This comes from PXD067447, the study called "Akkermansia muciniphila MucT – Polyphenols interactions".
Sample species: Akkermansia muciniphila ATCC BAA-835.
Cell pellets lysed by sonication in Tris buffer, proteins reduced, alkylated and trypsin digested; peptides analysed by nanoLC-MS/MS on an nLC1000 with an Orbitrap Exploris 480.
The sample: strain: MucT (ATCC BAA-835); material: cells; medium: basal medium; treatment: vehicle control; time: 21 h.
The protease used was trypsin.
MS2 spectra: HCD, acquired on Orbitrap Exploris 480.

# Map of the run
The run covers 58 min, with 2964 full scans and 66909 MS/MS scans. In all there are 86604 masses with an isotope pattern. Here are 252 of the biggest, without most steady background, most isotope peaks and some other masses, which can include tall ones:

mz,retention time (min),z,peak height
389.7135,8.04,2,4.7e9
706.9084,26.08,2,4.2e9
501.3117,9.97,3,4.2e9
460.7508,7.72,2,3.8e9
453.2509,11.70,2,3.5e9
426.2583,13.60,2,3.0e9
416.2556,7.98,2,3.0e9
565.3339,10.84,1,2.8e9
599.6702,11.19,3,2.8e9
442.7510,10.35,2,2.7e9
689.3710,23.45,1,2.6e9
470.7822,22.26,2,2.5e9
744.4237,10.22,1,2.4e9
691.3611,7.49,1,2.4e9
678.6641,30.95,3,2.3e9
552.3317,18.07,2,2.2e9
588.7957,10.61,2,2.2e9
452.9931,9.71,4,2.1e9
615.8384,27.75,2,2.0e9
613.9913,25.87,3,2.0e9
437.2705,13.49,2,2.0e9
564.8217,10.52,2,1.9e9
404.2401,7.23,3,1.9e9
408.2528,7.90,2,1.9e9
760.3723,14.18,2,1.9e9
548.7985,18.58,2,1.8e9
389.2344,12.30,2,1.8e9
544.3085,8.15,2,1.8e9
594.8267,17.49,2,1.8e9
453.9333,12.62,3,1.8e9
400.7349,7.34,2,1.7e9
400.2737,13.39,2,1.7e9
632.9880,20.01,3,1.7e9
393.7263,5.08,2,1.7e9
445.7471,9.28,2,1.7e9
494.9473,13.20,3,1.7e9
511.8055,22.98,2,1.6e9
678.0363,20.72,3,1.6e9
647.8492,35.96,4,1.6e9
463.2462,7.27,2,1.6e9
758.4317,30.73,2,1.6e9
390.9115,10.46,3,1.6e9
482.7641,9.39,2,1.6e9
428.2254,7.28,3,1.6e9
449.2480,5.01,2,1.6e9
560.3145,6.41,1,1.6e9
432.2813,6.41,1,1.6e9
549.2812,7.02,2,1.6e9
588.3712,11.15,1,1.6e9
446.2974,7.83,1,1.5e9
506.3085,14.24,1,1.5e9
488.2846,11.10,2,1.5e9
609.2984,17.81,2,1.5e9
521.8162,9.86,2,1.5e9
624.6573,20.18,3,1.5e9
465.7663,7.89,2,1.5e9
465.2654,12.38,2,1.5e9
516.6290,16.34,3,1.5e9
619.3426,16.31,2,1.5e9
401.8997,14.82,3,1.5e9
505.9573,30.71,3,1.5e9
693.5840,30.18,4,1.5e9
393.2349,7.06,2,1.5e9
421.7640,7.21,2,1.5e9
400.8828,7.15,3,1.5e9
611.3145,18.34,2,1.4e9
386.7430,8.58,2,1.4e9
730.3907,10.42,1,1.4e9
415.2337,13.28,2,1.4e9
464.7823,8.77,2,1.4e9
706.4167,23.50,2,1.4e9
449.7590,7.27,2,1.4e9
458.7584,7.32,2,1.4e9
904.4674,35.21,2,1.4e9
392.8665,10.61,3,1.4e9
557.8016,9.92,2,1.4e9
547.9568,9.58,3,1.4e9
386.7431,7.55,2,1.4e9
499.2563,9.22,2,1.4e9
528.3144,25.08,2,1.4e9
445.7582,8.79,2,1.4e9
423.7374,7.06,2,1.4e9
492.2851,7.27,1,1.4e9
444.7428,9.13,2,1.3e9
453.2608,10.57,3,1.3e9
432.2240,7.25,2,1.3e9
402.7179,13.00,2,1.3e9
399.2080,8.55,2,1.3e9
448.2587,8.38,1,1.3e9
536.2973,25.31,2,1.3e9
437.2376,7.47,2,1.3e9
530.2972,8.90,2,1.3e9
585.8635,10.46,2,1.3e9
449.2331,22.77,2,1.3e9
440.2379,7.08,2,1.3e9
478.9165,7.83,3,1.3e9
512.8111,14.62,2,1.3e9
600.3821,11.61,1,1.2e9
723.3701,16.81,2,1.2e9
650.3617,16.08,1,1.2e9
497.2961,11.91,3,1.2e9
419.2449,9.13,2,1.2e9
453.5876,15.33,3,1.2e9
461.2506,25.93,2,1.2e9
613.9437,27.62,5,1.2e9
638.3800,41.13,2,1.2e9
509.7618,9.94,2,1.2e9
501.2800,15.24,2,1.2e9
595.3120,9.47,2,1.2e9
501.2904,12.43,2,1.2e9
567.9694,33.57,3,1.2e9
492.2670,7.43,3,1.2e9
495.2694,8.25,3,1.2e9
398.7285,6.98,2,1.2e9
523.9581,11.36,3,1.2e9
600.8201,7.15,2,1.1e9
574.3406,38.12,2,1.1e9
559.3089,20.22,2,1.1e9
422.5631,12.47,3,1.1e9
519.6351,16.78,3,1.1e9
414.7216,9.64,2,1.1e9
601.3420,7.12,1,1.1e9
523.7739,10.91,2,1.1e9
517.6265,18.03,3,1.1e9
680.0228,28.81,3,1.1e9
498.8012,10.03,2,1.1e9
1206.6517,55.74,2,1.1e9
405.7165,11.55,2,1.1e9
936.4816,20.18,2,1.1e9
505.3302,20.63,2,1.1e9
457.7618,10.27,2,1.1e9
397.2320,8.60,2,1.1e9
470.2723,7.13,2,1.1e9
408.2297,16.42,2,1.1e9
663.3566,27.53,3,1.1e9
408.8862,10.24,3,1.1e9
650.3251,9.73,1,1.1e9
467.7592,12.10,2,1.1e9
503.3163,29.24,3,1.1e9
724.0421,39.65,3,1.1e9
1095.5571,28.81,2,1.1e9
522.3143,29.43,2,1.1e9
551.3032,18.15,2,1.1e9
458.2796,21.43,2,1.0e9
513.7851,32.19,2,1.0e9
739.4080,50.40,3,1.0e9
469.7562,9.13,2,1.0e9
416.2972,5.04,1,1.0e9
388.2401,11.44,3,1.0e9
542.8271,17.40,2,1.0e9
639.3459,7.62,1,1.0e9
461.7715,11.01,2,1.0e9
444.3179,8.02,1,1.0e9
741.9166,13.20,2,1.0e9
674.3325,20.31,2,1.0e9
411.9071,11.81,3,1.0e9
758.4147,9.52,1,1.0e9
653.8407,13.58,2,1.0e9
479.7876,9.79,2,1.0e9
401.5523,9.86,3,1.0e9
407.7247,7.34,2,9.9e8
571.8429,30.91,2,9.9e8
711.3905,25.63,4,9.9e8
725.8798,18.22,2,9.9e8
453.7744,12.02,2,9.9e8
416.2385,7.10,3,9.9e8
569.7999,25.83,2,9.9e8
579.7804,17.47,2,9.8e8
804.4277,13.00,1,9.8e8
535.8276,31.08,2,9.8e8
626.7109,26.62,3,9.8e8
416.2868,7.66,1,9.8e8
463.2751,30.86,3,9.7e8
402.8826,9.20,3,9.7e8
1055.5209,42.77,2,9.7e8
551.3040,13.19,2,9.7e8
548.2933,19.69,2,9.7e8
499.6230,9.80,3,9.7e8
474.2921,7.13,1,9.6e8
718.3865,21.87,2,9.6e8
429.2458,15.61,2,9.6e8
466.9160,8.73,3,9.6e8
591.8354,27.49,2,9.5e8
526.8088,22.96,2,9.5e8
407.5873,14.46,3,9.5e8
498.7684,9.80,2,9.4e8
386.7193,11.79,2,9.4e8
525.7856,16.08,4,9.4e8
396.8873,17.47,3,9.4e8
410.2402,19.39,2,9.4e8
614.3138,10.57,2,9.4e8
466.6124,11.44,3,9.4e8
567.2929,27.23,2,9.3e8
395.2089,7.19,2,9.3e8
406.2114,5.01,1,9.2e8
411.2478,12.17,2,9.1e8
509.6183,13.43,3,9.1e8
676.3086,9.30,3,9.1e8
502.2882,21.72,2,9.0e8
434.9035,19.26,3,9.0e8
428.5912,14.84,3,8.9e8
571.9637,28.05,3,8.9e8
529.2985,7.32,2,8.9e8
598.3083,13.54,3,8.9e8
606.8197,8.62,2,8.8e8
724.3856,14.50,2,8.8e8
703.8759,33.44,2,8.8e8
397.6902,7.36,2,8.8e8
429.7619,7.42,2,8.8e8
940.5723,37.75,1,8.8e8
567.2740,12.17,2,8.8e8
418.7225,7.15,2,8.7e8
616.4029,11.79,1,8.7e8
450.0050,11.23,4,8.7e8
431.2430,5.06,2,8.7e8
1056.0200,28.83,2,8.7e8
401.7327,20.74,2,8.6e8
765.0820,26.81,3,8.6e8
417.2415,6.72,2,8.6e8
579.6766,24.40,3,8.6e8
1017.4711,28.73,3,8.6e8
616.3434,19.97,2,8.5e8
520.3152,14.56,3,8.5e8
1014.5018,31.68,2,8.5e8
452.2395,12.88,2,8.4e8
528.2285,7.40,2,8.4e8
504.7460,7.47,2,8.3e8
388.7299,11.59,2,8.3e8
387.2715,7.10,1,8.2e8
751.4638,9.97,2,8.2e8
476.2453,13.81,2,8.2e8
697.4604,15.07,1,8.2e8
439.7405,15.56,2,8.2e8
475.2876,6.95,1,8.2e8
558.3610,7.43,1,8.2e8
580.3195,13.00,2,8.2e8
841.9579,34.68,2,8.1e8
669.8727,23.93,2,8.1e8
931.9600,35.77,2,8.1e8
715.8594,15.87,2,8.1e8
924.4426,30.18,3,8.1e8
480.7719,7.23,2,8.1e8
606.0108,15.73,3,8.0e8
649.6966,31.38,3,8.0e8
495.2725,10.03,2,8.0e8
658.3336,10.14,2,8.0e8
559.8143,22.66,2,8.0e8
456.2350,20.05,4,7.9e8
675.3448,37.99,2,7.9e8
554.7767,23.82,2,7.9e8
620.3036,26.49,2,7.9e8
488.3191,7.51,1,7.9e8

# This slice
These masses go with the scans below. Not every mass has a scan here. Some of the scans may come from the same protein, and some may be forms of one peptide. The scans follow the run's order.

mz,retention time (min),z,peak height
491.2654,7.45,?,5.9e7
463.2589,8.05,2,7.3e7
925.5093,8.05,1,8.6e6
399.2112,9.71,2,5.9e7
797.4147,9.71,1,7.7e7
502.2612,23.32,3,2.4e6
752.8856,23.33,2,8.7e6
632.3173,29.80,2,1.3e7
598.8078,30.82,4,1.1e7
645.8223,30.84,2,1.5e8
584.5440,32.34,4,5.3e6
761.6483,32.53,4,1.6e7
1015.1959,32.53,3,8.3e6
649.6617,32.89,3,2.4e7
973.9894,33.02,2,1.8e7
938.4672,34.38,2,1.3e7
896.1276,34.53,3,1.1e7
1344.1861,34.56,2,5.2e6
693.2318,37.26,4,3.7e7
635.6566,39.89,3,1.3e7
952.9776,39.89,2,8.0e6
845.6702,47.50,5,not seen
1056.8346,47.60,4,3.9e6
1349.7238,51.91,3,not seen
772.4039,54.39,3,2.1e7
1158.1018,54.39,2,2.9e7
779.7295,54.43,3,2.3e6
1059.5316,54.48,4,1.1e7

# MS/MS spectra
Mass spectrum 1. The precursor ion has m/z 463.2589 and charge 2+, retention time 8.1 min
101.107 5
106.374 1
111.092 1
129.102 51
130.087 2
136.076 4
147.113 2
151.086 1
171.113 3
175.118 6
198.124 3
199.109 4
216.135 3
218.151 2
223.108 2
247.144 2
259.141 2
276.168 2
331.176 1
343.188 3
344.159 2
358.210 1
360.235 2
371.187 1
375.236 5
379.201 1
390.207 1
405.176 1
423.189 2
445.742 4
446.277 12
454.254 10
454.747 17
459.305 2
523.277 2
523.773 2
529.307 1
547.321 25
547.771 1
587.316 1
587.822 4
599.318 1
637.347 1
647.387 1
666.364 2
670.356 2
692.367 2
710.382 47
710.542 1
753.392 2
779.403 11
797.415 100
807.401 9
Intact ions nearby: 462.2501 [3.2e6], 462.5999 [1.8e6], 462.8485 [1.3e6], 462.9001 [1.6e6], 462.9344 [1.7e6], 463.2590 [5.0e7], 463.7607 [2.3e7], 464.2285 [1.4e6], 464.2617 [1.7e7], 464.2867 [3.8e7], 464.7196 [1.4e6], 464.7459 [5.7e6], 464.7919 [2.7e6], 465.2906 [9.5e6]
Fragment ions: y7 797.415, y6 710.382, y5 547.321, precursor-NH3++ 454.747, y4 446.277, y7-H2O 779.403, precursor-H2O++ 454.254, y1 175.118, a1 101.107, y3 375.236, b2-NH3 199.109, Imm-Y 136.076, b2-H2O 198.124, b2 216.135, internal-AV 171.113, y2-NH3 259.141, internal-SYTA 423.189, y2 276.168, y6-H2O 692.367, b3 379.201, y5-H2O 529.307, y3-NH3 358.210, y7-H2O++ 390.207
Hits:
#1 KSYTAVTR [0.99]
From: Uncharacterized protein (Amuc_1599, B2ULN2)

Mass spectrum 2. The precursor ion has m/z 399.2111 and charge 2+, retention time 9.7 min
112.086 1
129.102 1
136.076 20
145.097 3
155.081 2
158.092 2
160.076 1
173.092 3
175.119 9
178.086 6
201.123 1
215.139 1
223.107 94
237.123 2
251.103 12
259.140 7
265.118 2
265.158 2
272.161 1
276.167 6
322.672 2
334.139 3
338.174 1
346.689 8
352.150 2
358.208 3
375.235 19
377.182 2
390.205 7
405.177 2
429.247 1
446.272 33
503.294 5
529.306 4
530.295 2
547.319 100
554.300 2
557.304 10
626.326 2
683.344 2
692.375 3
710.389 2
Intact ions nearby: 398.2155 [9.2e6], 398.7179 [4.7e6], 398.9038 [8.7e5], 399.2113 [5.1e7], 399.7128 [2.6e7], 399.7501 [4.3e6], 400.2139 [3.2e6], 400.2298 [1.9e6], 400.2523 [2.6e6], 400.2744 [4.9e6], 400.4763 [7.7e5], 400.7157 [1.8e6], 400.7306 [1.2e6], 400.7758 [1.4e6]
Compared with scan 1, this peptide measures about 128.10 Da lighter. The peaks in common include scan 1's y1, y2, y3, y4, y5 and y6. Shifted by that mass: that scan's b3 to 251.103 (b2 here).
Fragment ions: y5 547.319, a2 223.107, y4 446.272, Imm-Y 136.076, y3 375.235, b2 251.103, y1 175.119, y6-H2O++ 346.689, precursor-H2O++ 390.205, y2-NH3 259.140, y2 276.167, y5-H2O 529.306, internal-TA 173.092, b3-H2O 334.139, y3-NH3 358.208, internal-TA-CO 145.097, y6-H2O 692.375, y6 710.389, y5-H2O++ 265.158, b3 352.150, y5-NH3 530.295, internal-YT 265.118, internal-YT-CO 237.123, b4-H2O 405.177, y1-NH3 158.092, internal-TA-H2O 155.081, internal-VT 201.123, y4-NH3 429.247, Imm-R-NH3 112.086, internal-TAV 272.161
Hits:
#1 SYTAVTR [0.99]
From: Uncharacterized protein (Amuc_1599, B2ULN2)

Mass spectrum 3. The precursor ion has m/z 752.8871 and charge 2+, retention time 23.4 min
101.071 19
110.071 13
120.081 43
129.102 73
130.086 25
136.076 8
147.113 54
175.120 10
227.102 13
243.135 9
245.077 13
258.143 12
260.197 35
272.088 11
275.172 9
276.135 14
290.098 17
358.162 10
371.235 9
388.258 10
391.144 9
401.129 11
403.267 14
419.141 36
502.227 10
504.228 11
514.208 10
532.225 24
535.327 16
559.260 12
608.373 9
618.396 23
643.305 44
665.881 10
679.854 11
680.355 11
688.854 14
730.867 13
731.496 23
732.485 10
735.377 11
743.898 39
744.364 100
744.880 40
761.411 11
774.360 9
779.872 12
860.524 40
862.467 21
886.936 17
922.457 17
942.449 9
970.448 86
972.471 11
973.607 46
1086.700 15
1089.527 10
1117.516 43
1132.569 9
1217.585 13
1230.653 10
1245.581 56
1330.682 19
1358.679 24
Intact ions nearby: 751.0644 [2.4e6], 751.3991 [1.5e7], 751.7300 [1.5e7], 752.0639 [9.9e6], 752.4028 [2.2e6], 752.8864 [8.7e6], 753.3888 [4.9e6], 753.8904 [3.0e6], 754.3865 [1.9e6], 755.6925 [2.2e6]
Fragment ions: b6 744.364, b8 970.448, y1-H2O 129.102, b10 1245.581, y1 147.113, b5 643.305, Imm-F 120.081, b9 1117.516, y2 260.197, y1-NH3 130.086, b11 1358.679, y7 862.467, Imm-Q 101.071, y4 535.327, internal-FQ 276.135, a10 1217.585, internal-ED 245.077, internal-PE 227.102, b9++ 559.260, y6 761.411, y3 388.258, internal-LED 358.162, internal-PEFQ 502.227, y9-NH3 1089.527, internal-EL 243.135, a8 942.449, a3 371.235
Hits:
#1 RELEDTPEFQIK [0.99]
From: Uncharacterized protein (Amuc_1599, B2ULN2)

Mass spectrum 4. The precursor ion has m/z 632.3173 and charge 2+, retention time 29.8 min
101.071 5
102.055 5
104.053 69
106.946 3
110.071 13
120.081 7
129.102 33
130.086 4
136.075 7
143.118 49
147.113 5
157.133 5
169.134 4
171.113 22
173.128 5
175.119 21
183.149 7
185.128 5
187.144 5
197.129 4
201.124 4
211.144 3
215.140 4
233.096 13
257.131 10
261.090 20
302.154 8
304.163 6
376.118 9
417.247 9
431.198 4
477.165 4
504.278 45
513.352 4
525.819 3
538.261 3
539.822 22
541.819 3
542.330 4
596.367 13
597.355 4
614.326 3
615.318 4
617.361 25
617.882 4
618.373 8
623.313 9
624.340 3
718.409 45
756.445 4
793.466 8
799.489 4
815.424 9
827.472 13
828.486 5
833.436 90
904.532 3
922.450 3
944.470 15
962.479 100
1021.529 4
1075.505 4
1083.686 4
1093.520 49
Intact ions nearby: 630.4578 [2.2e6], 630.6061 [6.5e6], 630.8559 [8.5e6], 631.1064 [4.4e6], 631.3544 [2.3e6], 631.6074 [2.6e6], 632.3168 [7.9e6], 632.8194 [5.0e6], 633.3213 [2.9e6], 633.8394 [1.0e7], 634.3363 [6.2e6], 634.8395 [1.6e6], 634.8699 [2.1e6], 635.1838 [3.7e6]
Fragment ions: y8 962.479, y7 833.436, Imm-M 104.053, y9 1093.520, a2 143.118, y4 504.278, y6 718.409, y5 617.361, b2 171.113, y1 175.119, internal-ME 261.090, y8-H2O 944.470, internal-ME-CO 233.096, internal-MED 376.118, y7-H2O 815.424, precursor-H2O++ 623.313, y3 417.247, b3 302.154, y2 304.163, Imm-E 102.055, internal-TI-CO 187.144, internal-IS-CO 173.128, y9-H2O 1075.505, internal-IS 201.124, internal-TI 215.140, internal-MEDT 477.165, internal-TI-H2O 197.129, b4 431.198, y9-H2O++ 538.261
Hits:
#1 GLMEDTISLER [0.99]
From: Uncharacterized protein (Amuc_1599, B2ULN2)

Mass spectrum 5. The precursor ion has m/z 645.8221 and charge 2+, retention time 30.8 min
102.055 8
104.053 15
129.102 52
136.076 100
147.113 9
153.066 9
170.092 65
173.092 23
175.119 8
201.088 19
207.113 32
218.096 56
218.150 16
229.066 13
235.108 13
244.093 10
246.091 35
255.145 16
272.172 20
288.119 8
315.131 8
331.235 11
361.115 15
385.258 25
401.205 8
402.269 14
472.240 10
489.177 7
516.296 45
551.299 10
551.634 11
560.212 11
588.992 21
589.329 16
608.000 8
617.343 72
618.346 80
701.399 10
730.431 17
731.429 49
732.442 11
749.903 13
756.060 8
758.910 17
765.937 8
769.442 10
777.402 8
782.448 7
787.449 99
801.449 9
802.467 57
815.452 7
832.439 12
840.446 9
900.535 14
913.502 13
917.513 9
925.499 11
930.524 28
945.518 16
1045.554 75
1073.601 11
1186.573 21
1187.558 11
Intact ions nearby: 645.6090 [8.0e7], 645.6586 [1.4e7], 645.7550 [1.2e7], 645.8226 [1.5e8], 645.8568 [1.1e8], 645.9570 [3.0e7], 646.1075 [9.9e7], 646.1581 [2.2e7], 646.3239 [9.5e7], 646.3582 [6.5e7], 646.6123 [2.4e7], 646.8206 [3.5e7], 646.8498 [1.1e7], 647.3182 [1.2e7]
Fragment ions: y6 618.346, y10 1045.554, y8 802.467, a2 218.096, y1-H2O 129.102, y7 731.429, b2 246.091, y9 930.524, y2 218.150, Imm-M 104.053, b3 361.115, y4 402.269, b2-NH3 229.066, y9-NH3 913.502, b5 560.212, y3 331.235, y1 147.113, internal-DQA 315.131, internal-SEA 288.119, internal-AISE 401.205, Imm-E 102.055, b4 489.177
Hits:
#1 NMDQAISEALAK [0.99]
From: Uncharacterized protein (Amuc_1599, B2ULN2)
Looks chimeric with: YAELRAQLKAEKDYIGLTMLPR, 4+, precursor 645.61. Ions: y1 175.119, b2 235.108, y2 272.172, y3 385.258, y4 516.296, y5 617.343, y6 730.431, y7 787.449, y8 900.535, b8 945.518

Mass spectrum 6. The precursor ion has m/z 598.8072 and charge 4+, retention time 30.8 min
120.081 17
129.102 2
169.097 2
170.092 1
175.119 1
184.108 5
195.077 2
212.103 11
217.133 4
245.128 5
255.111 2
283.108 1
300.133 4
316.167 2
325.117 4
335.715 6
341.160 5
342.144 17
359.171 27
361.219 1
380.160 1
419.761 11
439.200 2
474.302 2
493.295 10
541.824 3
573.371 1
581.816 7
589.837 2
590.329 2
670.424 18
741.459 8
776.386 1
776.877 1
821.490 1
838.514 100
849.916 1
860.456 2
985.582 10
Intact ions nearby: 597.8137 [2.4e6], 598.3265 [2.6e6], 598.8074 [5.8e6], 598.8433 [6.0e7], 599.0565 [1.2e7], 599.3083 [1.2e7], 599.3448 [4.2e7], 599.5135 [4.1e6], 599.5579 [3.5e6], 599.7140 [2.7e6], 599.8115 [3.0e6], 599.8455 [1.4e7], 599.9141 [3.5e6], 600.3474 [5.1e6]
Fragment ions: y16++ 860.456, y1-H2O 129.102
Hits:
#1 NMDQAISEALAKTPGVCKMEKK [0.60]
From: Uncharacterized protein (Amuc_1599, B2ULN2), if the peptide is right
Looks chimeric with: NPFPAPVLSVR, 2+, precursor 598.84. Ions: y1 175.119, b2 212.103, b3 359.171, y3 361.219, y4 474.302, y5 573.371, y6 670.424, y7 741.459, y8 838.514, y9 985.582

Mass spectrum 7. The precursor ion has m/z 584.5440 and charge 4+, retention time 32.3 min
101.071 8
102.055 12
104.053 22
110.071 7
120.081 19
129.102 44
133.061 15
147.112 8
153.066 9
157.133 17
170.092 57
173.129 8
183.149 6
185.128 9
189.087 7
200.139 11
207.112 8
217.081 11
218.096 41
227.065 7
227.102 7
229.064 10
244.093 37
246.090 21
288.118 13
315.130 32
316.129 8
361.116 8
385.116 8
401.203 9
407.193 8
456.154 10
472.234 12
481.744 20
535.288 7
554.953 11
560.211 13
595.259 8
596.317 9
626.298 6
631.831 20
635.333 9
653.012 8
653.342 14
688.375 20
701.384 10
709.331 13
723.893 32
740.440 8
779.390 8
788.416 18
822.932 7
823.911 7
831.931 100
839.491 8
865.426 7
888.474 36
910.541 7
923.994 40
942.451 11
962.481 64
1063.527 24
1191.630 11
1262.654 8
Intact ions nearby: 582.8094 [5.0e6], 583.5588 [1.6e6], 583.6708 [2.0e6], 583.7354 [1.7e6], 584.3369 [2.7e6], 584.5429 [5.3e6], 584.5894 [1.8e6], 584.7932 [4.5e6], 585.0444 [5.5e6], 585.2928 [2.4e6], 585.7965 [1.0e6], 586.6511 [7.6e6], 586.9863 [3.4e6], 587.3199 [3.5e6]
Compared with scan 5, the neutral mass is about 1044.52 Da heavier. Shared peaks include that scan's b2, b3, b5 and y1. Moved by the same mass: that scan's y2 to 1262.654 (y11 here).
Fragment ions: y15++ 831.931, y8 962.481, y1-H2O 129.102, a2 218.096, y17++ 923.994, internal-DQ 244.093, y16++ 888.474, y13++ 723.893, internal-DQA 315.130, y9 1063.527, Imm-M 104.053, b2 246.090, y8++ 481.744, y11++ 631.831, y12++ 688.375, y14++ 788.416, internal-AI-CO 157.133, b5 560.211, internal-SEA 288.118, y5 709.331, Imm-E 102.055, y15+++ 554.953, internal-AK 200.139, y10 1191.630, internal-SE 217.081, b2-NH3 229.064, internal-AI 185.128, internal-AISE 401.203, y10++ 596.317, Imm-Q 101.071, y11 1262.654, y3 407.193, b3 361.116, y1 147.112, y7 865.426, y15-H2O++ 822.932, y4 535.288, internal-SE-CO 189.087
Hits:
#1 NMDQAISEALAKTPGVC(pam)KMEK [0.90]
From: Uncharacterized protein (Amuc_1599, B2ULN2)

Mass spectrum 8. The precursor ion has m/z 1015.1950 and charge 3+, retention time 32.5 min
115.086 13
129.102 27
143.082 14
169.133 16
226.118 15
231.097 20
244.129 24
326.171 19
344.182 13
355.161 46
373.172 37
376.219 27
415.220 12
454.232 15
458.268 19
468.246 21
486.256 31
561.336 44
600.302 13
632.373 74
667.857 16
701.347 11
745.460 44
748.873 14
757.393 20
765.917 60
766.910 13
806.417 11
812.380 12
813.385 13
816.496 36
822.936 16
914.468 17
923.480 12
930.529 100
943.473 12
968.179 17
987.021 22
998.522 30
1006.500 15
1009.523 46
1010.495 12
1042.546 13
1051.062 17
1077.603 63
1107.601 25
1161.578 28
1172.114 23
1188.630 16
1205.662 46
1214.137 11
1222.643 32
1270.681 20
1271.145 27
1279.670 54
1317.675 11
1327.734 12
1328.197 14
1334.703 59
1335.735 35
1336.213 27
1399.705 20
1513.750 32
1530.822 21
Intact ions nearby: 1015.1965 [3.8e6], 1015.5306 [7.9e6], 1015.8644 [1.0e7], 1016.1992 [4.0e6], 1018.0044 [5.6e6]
Fragment ions: y10 930.529, y7 632.373, y11 1077.603, y15++ 765.917, y13 1334.703, y24++ 1279.670, precursor-NH3+++ 1009.523, b4-H2O 355.161, y12 1205.662, y8 745.460, y6 561.336, b4 373.172, y9 816.496, b14 1513.750, y23++ 1222.643, b5 486.256, y25++ 1336.213, y1-H2O 129.102, y24-NH3++ 1271.145, y4 376.219, y21++ 1107.601, b3 244.129, y22++ 1172.114, y19++ 987.021, b5-H2O 468.246, y15 1530.822, internal-TE 231.097, b13 1399.705, internal-PVE 326.171, y20++ 1051.062, y18-NH3++ 914.468, y13++ 667.857, y16++ 822.936, y12-NH3 1188.630, b3-H2O 226.118, internal-PVEQ 454.232, b2 143.082, b14-NH3++ 748.873, y20-NH3++ 1042.546, b6 600.302, internal-TEL 344.182, a2 115.086, b9 943.473, internal-ATEL 415.220, b8-H2O 812.380, y13-NH3 1317.675, b7 701.347, y23-NH3++ 1214.137
Hits:
#1 AATELNTELQKAENPVEQFNAIAGKTGAK [0.99]
From: Uncharacterized protein (Amuc_1599, B2ULN2)

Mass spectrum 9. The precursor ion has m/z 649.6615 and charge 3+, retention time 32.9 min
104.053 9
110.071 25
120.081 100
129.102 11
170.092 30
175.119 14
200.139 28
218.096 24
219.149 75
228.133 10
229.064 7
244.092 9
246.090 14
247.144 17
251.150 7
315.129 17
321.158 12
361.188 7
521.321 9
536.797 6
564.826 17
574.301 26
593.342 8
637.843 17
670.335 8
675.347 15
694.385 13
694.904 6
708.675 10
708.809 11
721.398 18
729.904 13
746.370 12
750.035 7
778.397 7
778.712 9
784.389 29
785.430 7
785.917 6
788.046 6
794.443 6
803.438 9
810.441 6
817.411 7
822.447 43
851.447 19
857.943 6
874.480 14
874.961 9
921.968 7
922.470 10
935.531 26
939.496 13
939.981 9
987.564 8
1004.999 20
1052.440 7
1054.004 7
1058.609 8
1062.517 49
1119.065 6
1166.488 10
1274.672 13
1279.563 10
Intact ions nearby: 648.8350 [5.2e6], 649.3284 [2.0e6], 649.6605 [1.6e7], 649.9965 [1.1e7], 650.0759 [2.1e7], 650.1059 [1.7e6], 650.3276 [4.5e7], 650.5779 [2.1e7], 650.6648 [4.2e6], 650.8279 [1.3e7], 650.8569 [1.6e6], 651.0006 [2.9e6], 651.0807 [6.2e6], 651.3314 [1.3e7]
Relative to scan 7, this peptide measures about 388.18 Da lighter. Shared peaks include that scan's b2. Moved by the same mass, divided by the ion's charge: that scan's y8 to 574.301 (y5 here), y9 to 675.347 (y6 here), y10 to 803.438 (y7 here), y11 to 874.480 (y8 here), y15++ to 637.843 (y12++ here).
Fragment ions: y5 574.301, a2 218.096, y16++ 851.447, y14-NH3++ 721.398, internal-DQA 315.129, y12++ 637.843, y6 675.347, b2 246.090, y8 874.480, y14++ 729.904, y13++ 694.385, y12 1274.672, y2 321.158, y1-H2O 129.102, y7 803.438, Imm-M 104.053, y9 987.564, y10 1058.609, y7-H2O 785.430, b2-NH3 229.064
Hits:
#1 NMDQAISEALAKTPGVC(pam)K [0.75]
From: Uncharacterized protein (Amuc_1599, B2ULN2), if the peptide is right

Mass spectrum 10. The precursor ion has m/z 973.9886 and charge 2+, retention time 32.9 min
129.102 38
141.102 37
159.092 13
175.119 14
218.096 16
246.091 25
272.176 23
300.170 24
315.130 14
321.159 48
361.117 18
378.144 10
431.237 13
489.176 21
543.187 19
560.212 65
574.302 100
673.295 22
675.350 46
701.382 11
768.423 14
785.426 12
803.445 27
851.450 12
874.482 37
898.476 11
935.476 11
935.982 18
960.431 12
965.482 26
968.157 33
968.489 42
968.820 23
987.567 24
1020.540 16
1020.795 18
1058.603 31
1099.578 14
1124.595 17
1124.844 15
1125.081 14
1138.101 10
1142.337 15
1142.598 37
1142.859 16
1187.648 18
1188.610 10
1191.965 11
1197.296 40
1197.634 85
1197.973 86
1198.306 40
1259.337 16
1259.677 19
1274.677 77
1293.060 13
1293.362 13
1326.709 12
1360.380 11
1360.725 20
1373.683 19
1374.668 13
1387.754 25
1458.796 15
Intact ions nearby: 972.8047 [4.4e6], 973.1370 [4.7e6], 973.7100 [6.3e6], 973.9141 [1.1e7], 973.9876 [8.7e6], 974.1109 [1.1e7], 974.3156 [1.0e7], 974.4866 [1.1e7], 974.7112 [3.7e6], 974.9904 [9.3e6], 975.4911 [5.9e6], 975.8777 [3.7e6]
Compared with scan 7, the neutral mass is about 388.18 Da lighter. The peaks in common include scan 7's b2, b3 and b5. Shifted by that mass: that scan's y8 to 574.302 (y5 here), y9 to 675.350 (y6 here), y10 to 803.445 (y7 here), y11 to 874.482 (y8 here).
Fragment ions: y5 574.302, y12 1274.677, b5 560.212, y2 321.159, y6 675.350, y1-H2O 129.102, y8 874.482, y10 1058.603, y7 803.445, precursor-NH3++ 965.482, b2 246.091, y13 1387.754, y9 987.567, b6 673.295, b4 489.176, b5-NH3 543.187, b13 1373.683, y11 1187.648, b3 361.117, a2 218.096, y14 1458.796, internal-DQA 315.130, y16++ 851.450, y7-H2O 785.426
Hits:
#1 NMDQAISEALAKTPGVC(pam)K [0.75]
From: Uncharacterized protein (Amuc_1599, B2ULN2), if the peptide is right

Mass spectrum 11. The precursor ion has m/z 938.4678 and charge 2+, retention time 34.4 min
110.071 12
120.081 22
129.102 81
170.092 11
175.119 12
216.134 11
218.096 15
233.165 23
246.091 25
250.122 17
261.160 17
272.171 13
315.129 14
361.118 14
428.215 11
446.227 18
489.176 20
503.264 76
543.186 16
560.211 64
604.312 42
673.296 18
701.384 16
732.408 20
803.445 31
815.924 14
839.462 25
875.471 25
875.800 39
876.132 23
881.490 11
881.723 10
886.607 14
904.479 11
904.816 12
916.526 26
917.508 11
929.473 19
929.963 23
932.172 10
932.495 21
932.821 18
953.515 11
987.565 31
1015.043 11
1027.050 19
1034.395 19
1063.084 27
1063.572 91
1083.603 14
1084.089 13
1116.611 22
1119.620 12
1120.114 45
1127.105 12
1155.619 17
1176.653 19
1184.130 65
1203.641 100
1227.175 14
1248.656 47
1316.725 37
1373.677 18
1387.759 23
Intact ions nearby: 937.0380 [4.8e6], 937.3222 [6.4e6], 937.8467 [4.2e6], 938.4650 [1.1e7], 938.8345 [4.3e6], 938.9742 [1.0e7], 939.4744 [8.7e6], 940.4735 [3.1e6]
Relative to scan 5, the neutral mass is about 585.29 Da heavier. The peaks in common include that scan's b2, b3, b4 and b5. Shifted by that mass: scan 5's y1 to 732.408 (y7 here), y2 to 803.445 (y8 here), y3 to 916.526 (y9 here), y4 to 987.565 (y10 here), y6 to 1203.641 (y12 here).
Fragment ions: y12 1203.641, y1-H2O 129.102, y5 503.264, b5 560.211, y6 604.312, y13 1316.725, y8 803.445, y10 987.565, y9 916.526, b2 246.091, y14 1387.759, precursor-NH3++ 929.963, y11 1116.611, y7 732.408, b4 489.176, b6 673.296, b13 1373.677, y2 250.122, b5-NH3 543.186, a2 218.096, b3 361.118, y16++ 815.924, internal-DQA 315.129, internal-DQAI 428.215
Hits:
#1 NMDQAISEALAKTPGVCK [0.99]
From: Uncharacterized protein (Amuc_1599, B2ULN2)

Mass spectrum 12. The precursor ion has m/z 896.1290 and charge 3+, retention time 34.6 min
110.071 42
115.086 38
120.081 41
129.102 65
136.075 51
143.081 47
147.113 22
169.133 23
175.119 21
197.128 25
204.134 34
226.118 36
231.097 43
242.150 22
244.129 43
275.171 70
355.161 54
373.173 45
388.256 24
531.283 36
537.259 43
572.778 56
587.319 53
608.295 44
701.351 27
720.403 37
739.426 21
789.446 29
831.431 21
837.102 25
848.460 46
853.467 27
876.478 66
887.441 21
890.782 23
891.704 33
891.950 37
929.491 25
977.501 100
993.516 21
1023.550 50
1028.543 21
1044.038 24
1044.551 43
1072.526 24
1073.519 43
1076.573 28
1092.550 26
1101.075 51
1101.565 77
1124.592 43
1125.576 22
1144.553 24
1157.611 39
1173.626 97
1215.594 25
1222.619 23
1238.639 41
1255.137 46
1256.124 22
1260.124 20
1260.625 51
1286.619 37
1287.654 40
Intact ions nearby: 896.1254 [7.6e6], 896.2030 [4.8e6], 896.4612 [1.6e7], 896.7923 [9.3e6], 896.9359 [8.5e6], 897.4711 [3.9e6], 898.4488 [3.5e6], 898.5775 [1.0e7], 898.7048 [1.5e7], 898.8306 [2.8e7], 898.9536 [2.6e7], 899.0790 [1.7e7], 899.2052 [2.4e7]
Compared with scan 8, the neutral mass is about 357.20 Da lighter. Shared peaks include scan 8's b2, b3, b4 and b7. Shifted by that mass: that scan's y6 to 204.134 (y2 here), y7 to 275.171 (y3 here), y8 to 388.256 (y4 here), y11 to 720.403 (y7 here), y12 to 848.460 (y8 here).
Fragment ions: y9 977.501, y11 1173.626, y3 275.171, y1-H2O 129.102, b4-H2O 355.161, y11++ 587.319, y20++ 1101.075, b2 143.081, y8 848.460, b4 373.173, internal-TE 231.097, b3 244.129, Imm-F 120.081, y12 1287.654, y21++ 1157.611, a2 115.086, y7 720.403, b3-H2O 226.118, y2 204.134, y10 1076.573, b7 701.351, y20-NH3++ 1092.550, internal-PV 197.128, y19++ 1044.038, y4 388.256, internal-PV-CO 169.133, y1 147.113, internal-LQ 242.150, y18++ 993.516, y8-NH3 831.431
Hits:
#1 AATELNTELQKAENPVEQFNAIAGK [0.99]
From: Uncharacterized protein (Amuc_1599, B2ULN2)

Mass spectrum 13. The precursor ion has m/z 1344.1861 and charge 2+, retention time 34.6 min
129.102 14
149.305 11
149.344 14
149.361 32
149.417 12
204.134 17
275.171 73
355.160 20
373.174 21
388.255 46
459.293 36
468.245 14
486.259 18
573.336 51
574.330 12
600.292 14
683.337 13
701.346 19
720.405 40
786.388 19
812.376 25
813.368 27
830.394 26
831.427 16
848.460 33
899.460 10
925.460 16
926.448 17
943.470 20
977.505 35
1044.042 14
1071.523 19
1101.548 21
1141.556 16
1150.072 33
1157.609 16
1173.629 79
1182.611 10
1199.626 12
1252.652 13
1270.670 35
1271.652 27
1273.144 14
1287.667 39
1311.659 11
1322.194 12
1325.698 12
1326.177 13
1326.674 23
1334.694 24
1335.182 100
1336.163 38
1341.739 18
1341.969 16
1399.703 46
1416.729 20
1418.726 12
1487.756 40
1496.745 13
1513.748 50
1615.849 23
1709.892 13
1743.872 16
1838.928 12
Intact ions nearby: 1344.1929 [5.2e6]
Fragment ions: precursor-NH3++ 1335.182, y11 1173.629, y3 275.171, y6 573.336, b14 1513.748, y4 388.255, b13 1399.703, y14 1487.756, y7 720.405, y12 1287.667, y5 459.293, b12 1270.670, y9 977.505, b21++ 1150.072, y8 848.460, b8-NH3 813.368, b8 830.394, b8-H2O 812.376, precursor-H2O++ 1334.694, y15 1615.849, b4 373.174, b4-H2O 355.160, y13 1416.729, b9 943.470, b10 1071.523, b7 701.346, b5 486.259, y2 204.134, b9-NH3 926.448, y21++ 1157.609, y8-NH3 831.427, b21-NH3++ 1141.556, b9-H2O 925.460, y1-H2O 129.102, b6 600.292, y19++ 1044.042, b5-H2O 468.245, b14-NH3 1496.745, b12-H2O 1252.652, b16 1709.892, b7-H2O 683.337, b17 1838.928, b11 1199.626, b11-NH3 1182.611
Hits:
#1 AATELNTELQKAENPVEQFNAIAGK via the M+1 peak [0.99]
From: Uncharacterized protein (Amuc_1599, B2ULN2)

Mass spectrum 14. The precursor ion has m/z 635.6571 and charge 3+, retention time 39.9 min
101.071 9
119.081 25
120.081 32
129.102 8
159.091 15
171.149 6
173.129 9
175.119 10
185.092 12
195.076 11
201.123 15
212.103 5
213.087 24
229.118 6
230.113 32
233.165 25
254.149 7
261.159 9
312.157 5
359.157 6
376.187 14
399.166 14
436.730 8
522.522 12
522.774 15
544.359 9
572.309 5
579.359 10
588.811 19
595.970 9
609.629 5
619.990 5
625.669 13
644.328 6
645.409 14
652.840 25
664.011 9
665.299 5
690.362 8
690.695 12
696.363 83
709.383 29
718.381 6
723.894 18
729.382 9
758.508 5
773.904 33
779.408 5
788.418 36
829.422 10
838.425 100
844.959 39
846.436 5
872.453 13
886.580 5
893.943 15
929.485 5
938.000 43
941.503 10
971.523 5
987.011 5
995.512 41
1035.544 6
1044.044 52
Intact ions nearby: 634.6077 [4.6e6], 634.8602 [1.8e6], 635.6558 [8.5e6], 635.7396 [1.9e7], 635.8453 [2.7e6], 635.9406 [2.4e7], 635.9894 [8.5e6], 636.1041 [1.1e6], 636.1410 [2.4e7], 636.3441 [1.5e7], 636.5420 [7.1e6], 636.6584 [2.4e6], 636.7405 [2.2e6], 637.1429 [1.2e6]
Fragment ions: y14++ 838.425, y13++ 773.904, b2 230.113, y12++ 709.383, y11++ 652.840, b2-NH3 213.087, y10++ 588.811, y15-NH3++ 893.943, y14-H2O++ 829.422, y1 175.119, Imm-Q 101.071, y11-NH3++ 644.328, b3 359.157, b2-H2O 212.103
Hits:
#1 TQEELQSLLERAMNSR [0.90]
From: Uncharacterized protein (Amuc_1599, B2ULN2)

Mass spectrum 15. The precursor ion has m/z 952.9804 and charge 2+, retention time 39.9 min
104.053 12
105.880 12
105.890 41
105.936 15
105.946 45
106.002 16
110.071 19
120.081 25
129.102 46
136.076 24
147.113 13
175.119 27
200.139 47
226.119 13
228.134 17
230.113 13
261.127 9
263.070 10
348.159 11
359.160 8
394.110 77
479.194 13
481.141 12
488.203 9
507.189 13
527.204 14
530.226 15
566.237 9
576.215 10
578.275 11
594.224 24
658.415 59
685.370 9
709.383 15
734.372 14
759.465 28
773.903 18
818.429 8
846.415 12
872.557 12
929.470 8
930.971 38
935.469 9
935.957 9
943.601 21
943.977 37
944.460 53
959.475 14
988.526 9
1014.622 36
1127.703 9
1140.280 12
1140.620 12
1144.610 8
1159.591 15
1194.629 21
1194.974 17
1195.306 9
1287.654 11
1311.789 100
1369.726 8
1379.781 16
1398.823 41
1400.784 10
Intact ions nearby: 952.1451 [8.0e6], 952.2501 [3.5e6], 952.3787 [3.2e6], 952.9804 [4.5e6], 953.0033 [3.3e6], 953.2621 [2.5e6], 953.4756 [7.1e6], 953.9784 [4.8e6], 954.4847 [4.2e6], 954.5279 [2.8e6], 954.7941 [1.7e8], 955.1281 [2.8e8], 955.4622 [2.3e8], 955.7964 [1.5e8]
Same neutral mass as scan 14, in a different charge state and at about the same time. The peaks in common include scan 14's b2, b3, y1, y12++ and y13++.
Fragment ions: precursor-NH3++ 944.460, precursor-H2O++ 943.977, y1 175.119, y13++ 773.903, y12++ 709.383, y10-NH3 1159.591, y8-NH3 959.475, y6 734.372, b2 230.113, Imm-M 104.053, y11-NH3 1287.654, y5 578.275, b4 488.203, b8 929.470, b3 359.160
Hits:
#1 TQEELQSLLERAMNSR [0.90]
From: Uncharacterized protein (Amuc_1599, B2ULN2)

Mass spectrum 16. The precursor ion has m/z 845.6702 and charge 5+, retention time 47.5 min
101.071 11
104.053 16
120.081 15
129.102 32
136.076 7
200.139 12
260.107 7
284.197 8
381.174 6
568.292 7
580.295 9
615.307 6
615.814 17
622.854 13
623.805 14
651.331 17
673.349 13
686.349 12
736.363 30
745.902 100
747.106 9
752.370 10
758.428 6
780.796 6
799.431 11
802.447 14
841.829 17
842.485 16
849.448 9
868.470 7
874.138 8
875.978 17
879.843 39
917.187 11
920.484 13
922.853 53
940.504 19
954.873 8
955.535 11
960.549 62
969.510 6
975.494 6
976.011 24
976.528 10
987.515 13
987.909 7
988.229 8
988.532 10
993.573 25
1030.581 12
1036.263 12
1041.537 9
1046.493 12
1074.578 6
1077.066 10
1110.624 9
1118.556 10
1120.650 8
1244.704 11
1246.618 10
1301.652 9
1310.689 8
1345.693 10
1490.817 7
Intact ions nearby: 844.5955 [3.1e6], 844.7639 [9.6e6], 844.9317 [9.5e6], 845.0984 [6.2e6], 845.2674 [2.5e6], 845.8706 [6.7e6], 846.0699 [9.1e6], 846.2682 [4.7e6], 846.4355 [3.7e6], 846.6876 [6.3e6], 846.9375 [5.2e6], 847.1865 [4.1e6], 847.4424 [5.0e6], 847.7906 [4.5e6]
Fragment ions: y26+++ 960.549, y25+++ 922.853, y24+++ 879.843, y6 736.363, y27+++ 993.573, y23+++ 841.829, Imm-M 104.053, b12++ 623.805, b10 987.515, y11++ 622.854, y8 920.484, b13++ 673.349, b7 686.349, y9-H2O 1030.581, b2 200.139, y28+++ 1036.263, y11 1244.704, Imm-Q 101.071, b8 799.431, b12 1246.618, b13 1345.693, b11 1118.556, y7 849.448, y20+++ 747.106, b28++ 1490.817, internal-MQ 260.107, Imm-Y 136.076, y14++ 758.428, b10-H2O 969.510
Hits:
#1 AKTGAEQISTMQVLENGQVVLIRLEGITPVKALPYETAR [0.90]
From: Uncharacterized protein (Amuc_1599, B2ULN2)
Looks chimeric with: LAVMGGFSPADLAAMAEFIPPADPKREEPINK, 4+, precursor 846.43. Ions: b3 284.197, b11 1046.493, y9 1110.624, b14 1301.652

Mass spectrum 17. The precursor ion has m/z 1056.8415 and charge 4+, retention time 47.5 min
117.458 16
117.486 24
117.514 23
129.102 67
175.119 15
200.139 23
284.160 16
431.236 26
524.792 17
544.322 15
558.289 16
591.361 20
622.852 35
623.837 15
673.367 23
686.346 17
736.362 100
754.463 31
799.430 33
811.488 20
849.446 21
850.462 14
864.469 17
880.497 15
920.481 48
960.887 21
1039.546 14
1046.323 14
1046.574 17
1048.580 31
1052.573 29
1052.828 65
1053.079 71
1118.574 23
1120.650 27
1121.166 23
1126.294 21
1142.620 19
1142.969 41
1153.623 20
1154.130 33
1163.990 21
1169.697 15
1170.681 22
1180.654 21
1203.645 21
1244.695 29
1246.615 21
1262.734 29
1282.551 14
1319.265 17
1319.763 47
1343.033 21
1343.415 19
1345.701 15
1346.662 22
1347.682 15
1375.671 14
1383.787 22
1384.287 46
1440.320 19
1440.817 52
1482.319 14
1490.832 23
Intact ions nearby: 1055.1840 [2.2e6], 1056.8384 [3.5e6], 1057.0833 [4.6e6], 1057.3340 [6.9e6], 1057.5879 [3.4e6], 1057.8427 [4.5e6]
Same neutral mass as scan 16, at another charge and at about the same time. Recurring here: scan 16's b7, b8, b12, y6, y7, y8, y11 and y11++.
Fragment ions: y6 736.362, precursor-NH3++++ 13C2 1053.079, precursor-NH3++++ 13C 1052.828, y13-H2O 1440.817, y8 920.481, y24++ 13C 1319.763, y25++ 13C 1384.287, y11++ 622.852, b8 799.430, y9 1048.580, precursor-NH3++++ 1052.573, y11 1244.695, b2 200.139, y25++ 1383.787, y7 849.446, b12 1246.615, y26++ 1440.320, y31+++ 1142.620, y24++ 1319.265, y9++ 524.792, b7 686.346, b3-NH3 284.160, b6 558.289, y21++ 1169.697, y1 175.119
Hits:
#1 AKTGAEQISTMQVLENGQVVLIRLEGITPVKALPYETAR [0.90]
From: Uncharacterized protein (Amuc_1599, B2ULN2)

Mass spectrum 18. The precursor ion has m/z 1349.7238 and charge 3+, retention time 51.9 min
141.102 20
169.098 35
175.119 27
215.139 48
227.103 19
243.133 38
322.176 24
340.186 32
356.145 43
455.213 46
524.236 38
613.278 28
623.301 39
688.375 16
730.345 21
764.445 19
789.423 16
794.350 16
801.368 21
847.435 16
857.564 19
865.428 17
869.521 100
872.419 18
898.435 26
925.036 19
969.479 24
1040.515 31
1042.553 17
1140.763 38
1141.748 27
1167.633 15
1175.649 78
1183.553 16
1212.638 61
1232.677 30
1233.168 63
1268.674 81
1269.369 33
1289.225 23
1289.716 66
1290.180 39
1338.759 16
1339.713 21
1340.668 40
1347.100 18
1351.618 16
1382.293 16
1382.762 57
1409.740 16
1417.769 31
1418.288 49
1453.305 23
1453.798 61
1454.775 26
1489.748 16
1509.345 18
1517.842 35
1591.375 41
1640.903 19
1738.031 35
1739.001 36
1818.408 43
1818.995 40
Fragment ions: y16++ 869.521, y36+++ 1268.674, y22++ 1175.649, y24++ 1289.716, y23++ 1233.168, y28++ 1453.798, y26++ 1382.762, y27++ 1418.288, a2 215.139, internal-PEEV 455.213, internal-PEE 356.145, y30++ 1591.375, b2 243.133, y10 1140.763, internal-PAPEE 524.236, y16 1738.031, y29++ 1517.842, internal-PA 169.098, b3 340.186, internal-PGQMAQ 613.278, y1 175.119, b3-H2O 322.176, internal-PEEVFQ 730.345, internal-PA-CO 141.102, y7 857.564, internal-PE 227.103, y14++ 764.445, y31++ 1640.903, y17-NH3++ 925.036, b8 865.428, b8-H2O 847.435, y27-NH3++ 1409.740
Hits:
#1 ELPAPEEVFQAASVIN(deam)PGQMAQPINTGDGILLTQLVKR via the M+1 peak [0.85]
From: Uncharacterized protein (Amuc_1599, B2ULN2)

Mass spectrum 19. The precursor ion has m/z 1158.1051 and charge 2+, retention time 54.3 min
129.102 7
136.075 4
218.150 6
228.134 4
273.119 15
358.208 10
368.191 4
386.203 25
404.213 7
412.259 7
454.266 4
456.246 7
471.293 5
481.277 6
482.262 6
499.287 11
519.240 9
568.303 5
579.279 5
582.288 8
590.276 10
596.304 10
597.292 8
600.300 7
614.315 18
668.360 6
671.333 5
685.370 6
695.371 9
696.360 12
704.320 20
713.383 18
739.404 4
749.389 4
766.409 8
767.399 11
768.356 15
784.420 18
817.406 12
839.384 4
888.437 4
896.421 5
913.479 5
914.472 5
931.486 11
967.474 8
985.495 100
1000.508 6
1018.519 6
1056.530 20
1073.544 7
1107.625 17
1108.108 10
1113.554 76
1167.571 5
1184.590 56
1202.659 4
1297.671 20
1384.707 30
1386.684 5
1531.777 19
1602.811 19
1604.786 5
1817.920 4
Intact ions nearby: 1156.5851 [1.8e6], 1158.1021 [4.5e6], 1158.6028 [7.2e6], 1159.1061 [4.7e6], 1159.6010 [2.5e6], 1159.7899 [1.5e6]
Fragment ions: y10 985.495, y12 1113.554, y13 1184.590, y15 1384.707, b4 386.203, y14 1297.671, y11 1056.530, y7 704.320, y17 1602.811, y16 1531.777, b7 713.383, b6 614.315, b8 784.420, b3 273.119, b7-NH3 696.360, y8 817.406, b5 499.287, b9 931.486, b8-NH3 767.399, y6 590.276, b6-H2O 596.304, a4 358.208, y5 519.240, b7-H2O 695.371, internal-PALNAD 582.288, b8-H2O 766.409, b6-NH3 597.292, y1-H2O 129.102, y4 404.213, internal-NLLD 456.246, b5-NH3 482.262, b10 1018.519, y2 218.150, b10-H2O 1000.508, b5-H2O 481.277, b9-H2O 913.479, a5 471.293, y13-NH3 1167.571, y9 888.437, internal-NL 228.134, b4-H2O 368.191
Hits:
#1 SANLLDVAFSLAGAPALNADADAK [0.90]
From: Uncharacterized protein (Amuc_1599, B2ULN2)

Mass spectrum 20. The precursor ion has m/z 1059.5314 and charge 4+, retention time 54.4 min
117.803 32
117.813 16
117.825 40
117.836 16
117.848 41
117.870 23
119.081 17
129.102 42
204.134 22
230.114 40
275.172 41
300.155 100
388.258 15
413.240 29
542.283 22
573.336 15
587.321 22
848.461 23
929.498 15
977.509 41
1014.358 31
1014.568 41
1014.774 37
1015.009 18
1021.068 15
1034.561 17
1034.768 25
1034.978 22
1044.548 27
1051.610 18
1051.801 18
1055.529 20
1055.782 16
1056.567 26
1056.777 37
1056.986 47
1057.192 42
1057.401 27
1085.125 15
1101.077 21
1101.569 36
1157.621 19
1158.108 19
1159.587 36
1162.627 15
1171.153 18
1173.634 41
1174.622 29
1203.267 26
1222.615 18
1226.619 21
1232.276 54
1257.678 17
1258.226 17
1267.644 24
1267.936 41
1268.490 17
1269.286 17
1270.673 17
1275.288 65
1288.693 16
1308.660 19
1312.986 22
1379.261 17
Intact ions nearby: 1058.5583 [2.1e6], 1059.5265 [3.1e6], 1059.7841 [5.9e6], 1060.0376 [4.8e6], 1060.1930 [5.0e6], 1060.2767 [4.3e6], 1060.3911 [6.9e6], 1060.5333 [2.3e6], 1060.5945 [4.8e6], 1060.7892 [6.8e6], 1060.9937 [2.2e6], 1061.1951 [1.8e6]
Against scan 12, the neutral mass is about 1548.73 Da heavier. Shared peaks include scan 12's y3, y4, y8, y9, y11, y11++, y20++ and y21++.
Fragment ions: b3 300.155, y1-H2O 129.102, y3 275.172, y9 977.509, y11 1173.634, y20++ 13C 1101.569, b4 413.240, y8 848.461, y11++ 587.321, y2 204.134, b5 542.283, y20++ 1101.077, y21++ 1157.621, y4 388.258, y6 573.336
Hits:
#1 ADLLESMTVESMNKAATELNTELQKAENPVEQFNAIAGK [0.90]
From: Uncharacterized protein (Amuc_1599, B2ULN2)

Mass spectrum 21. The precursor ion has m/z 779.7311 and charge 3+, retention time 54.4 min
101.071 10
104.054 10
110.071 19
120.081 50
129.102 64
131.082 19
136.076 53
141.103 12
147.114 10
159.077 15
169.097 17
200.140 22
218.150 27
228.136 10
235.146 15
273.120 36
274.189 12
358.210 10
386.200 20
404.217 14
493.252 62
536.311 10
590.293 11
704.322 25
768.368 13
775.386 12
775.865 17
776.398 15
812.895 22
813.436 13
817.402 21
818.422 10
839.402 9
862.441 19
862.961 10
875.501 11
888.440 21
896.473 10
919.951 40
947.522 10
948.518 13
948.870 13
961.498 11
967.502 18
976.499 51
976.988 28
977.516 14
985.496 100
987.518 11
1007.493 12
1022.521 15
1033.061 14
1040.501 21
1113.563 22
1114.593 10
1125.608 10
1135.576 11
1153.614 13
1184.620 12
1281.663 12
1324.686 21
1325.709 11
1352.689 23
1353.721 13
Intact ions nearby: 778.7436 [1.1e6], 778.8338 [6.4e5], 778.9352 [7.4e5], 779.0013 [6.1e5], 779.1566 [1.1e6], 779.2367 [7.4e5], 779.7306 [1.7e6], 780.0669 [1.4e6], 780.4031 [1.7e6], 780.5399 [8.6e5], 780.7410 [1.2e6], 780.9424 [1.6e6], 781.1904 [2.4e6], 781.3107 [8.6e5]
Fragment ions: no assignments
Hits: no confident match

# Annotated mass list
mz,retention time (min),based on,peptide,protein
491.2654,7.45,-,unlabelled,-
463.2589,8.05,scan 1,KSYTAVTR,Uncharacterized protein (B2ULN2)
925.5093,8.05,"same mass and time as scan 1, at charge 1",KSYTAVTR,Uncharacterized protein (B2ULN2)
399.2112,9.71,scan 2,SYTAVTR,Uncharacterized protein (B2ULN2)
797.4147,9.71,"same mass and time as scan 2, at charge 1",SYTAVTR,Uncharacterized protein (B2ULN2)
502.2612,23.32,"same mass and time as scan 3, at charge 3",RELEDTPEFQIK,Uncharacterized protein (B2ULN2)
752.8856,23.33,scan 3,RELEDTPEFQIK,Uncharacterized protein (B2ULN2)
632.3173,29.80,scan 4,GLMEDTISLER,Uncharacterized protein (B2ULN2)
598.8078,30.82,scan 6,NMDQAISEALAKTPGVCKMEKK (uncertain),"Uncharacterized protein (B2ULN2), if the peptide is right"
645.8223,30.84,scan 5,NMDQAISEALAK,Uncharacterized protein (B2ULN2)
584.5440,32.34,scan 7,NMDQAISEALAKTPGVC(pam)KMEK,Uncharacterized protein (B2ULN2)
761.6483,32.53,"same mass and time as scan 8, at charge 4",AATELNTELQKAENPVEQFNAIAGKTGAK,Uncharacterized protein (B2ULN2)
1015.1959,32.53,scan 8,AATELNTELQKAENPVEQFNAIAGKTGAK,Uncharacterized protein (B2ULN2)
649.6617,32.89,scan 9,NMDQAISEALAKTPGVC(pam)K (uncertain),"Uncharacterized protein (B2ULN2), if the peptide is right"
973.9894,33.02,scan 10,NMDQAISEALAKTPGVC(pam)K (uncertain),"Uncharacterized protein (B2ULN2), if the peptide is right"
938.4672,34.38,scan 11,NMDQAISEALAKTPGVCK,Uncharacterized protein (B2ULN2)
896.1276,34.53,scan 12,AATELNTELQKAENPVEQFNAIAGK,Uncharacterized protein (B2ULN2)
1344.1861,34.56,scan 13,AATELNTELQKAENPVEQFNAIAGK via the M+1 peak,Uncharacterized protein (B2ULN2)
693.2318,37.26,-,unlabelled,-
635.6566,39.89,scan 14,TQEELQSLLERAMNSR,Uncharacterized protein (B2ULN2)
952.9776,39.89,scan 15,TQEELQSLLERAMNSR,Uncharacterized protein (B2ULN2)
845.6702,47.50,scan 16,AKTGAEQISTMQVLENGQVVLIRLEGITPVKALPYETAR,Uncharacterized protein (B2ULN2)
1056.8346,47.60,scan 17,AKTGAEQISTMQVLENGQVVLIRLEGITPVKALPYETAR,Uncharacterized protein (B2ULN2)
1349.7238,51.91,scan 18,ELPAPEEVFQAASVIN(deam)PGQMAQPINTGDGILLTQLVKR via the M+1 peak,Uncharacterized protein (B2ULN2)
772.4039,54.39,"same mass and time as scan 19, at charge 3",SANLLDVAFSLAGAPALNADADAK,Uncharacterized protein (B2ULN2)
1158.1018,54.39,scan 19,SANLLDVAFSLAGAPALNADADAK,Uncharacterized protein (B2ULN2)
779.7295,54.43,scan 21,unlabelled,-
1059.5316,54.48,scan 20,ADLLESMTVESMNKAATELNTELQKAENPVEQFNAIAGK,Uncharacterized protein (B2ULN2)

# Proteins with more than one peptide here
- Scans 1, 2, 3, 4, 5, 7, 8, 11, 12, 13, 14, 15, 16, 17, 18, 19 and 20: 14 peptides of Uncharacterized protein (Amuc_1599, B2ULN2). These scans cover residues 170-180, 294-322, 342-365, 372-410, 415-457, 481-496 and 502-550 of its 591 residues. Scans 6, 9 and 10 may belong here too.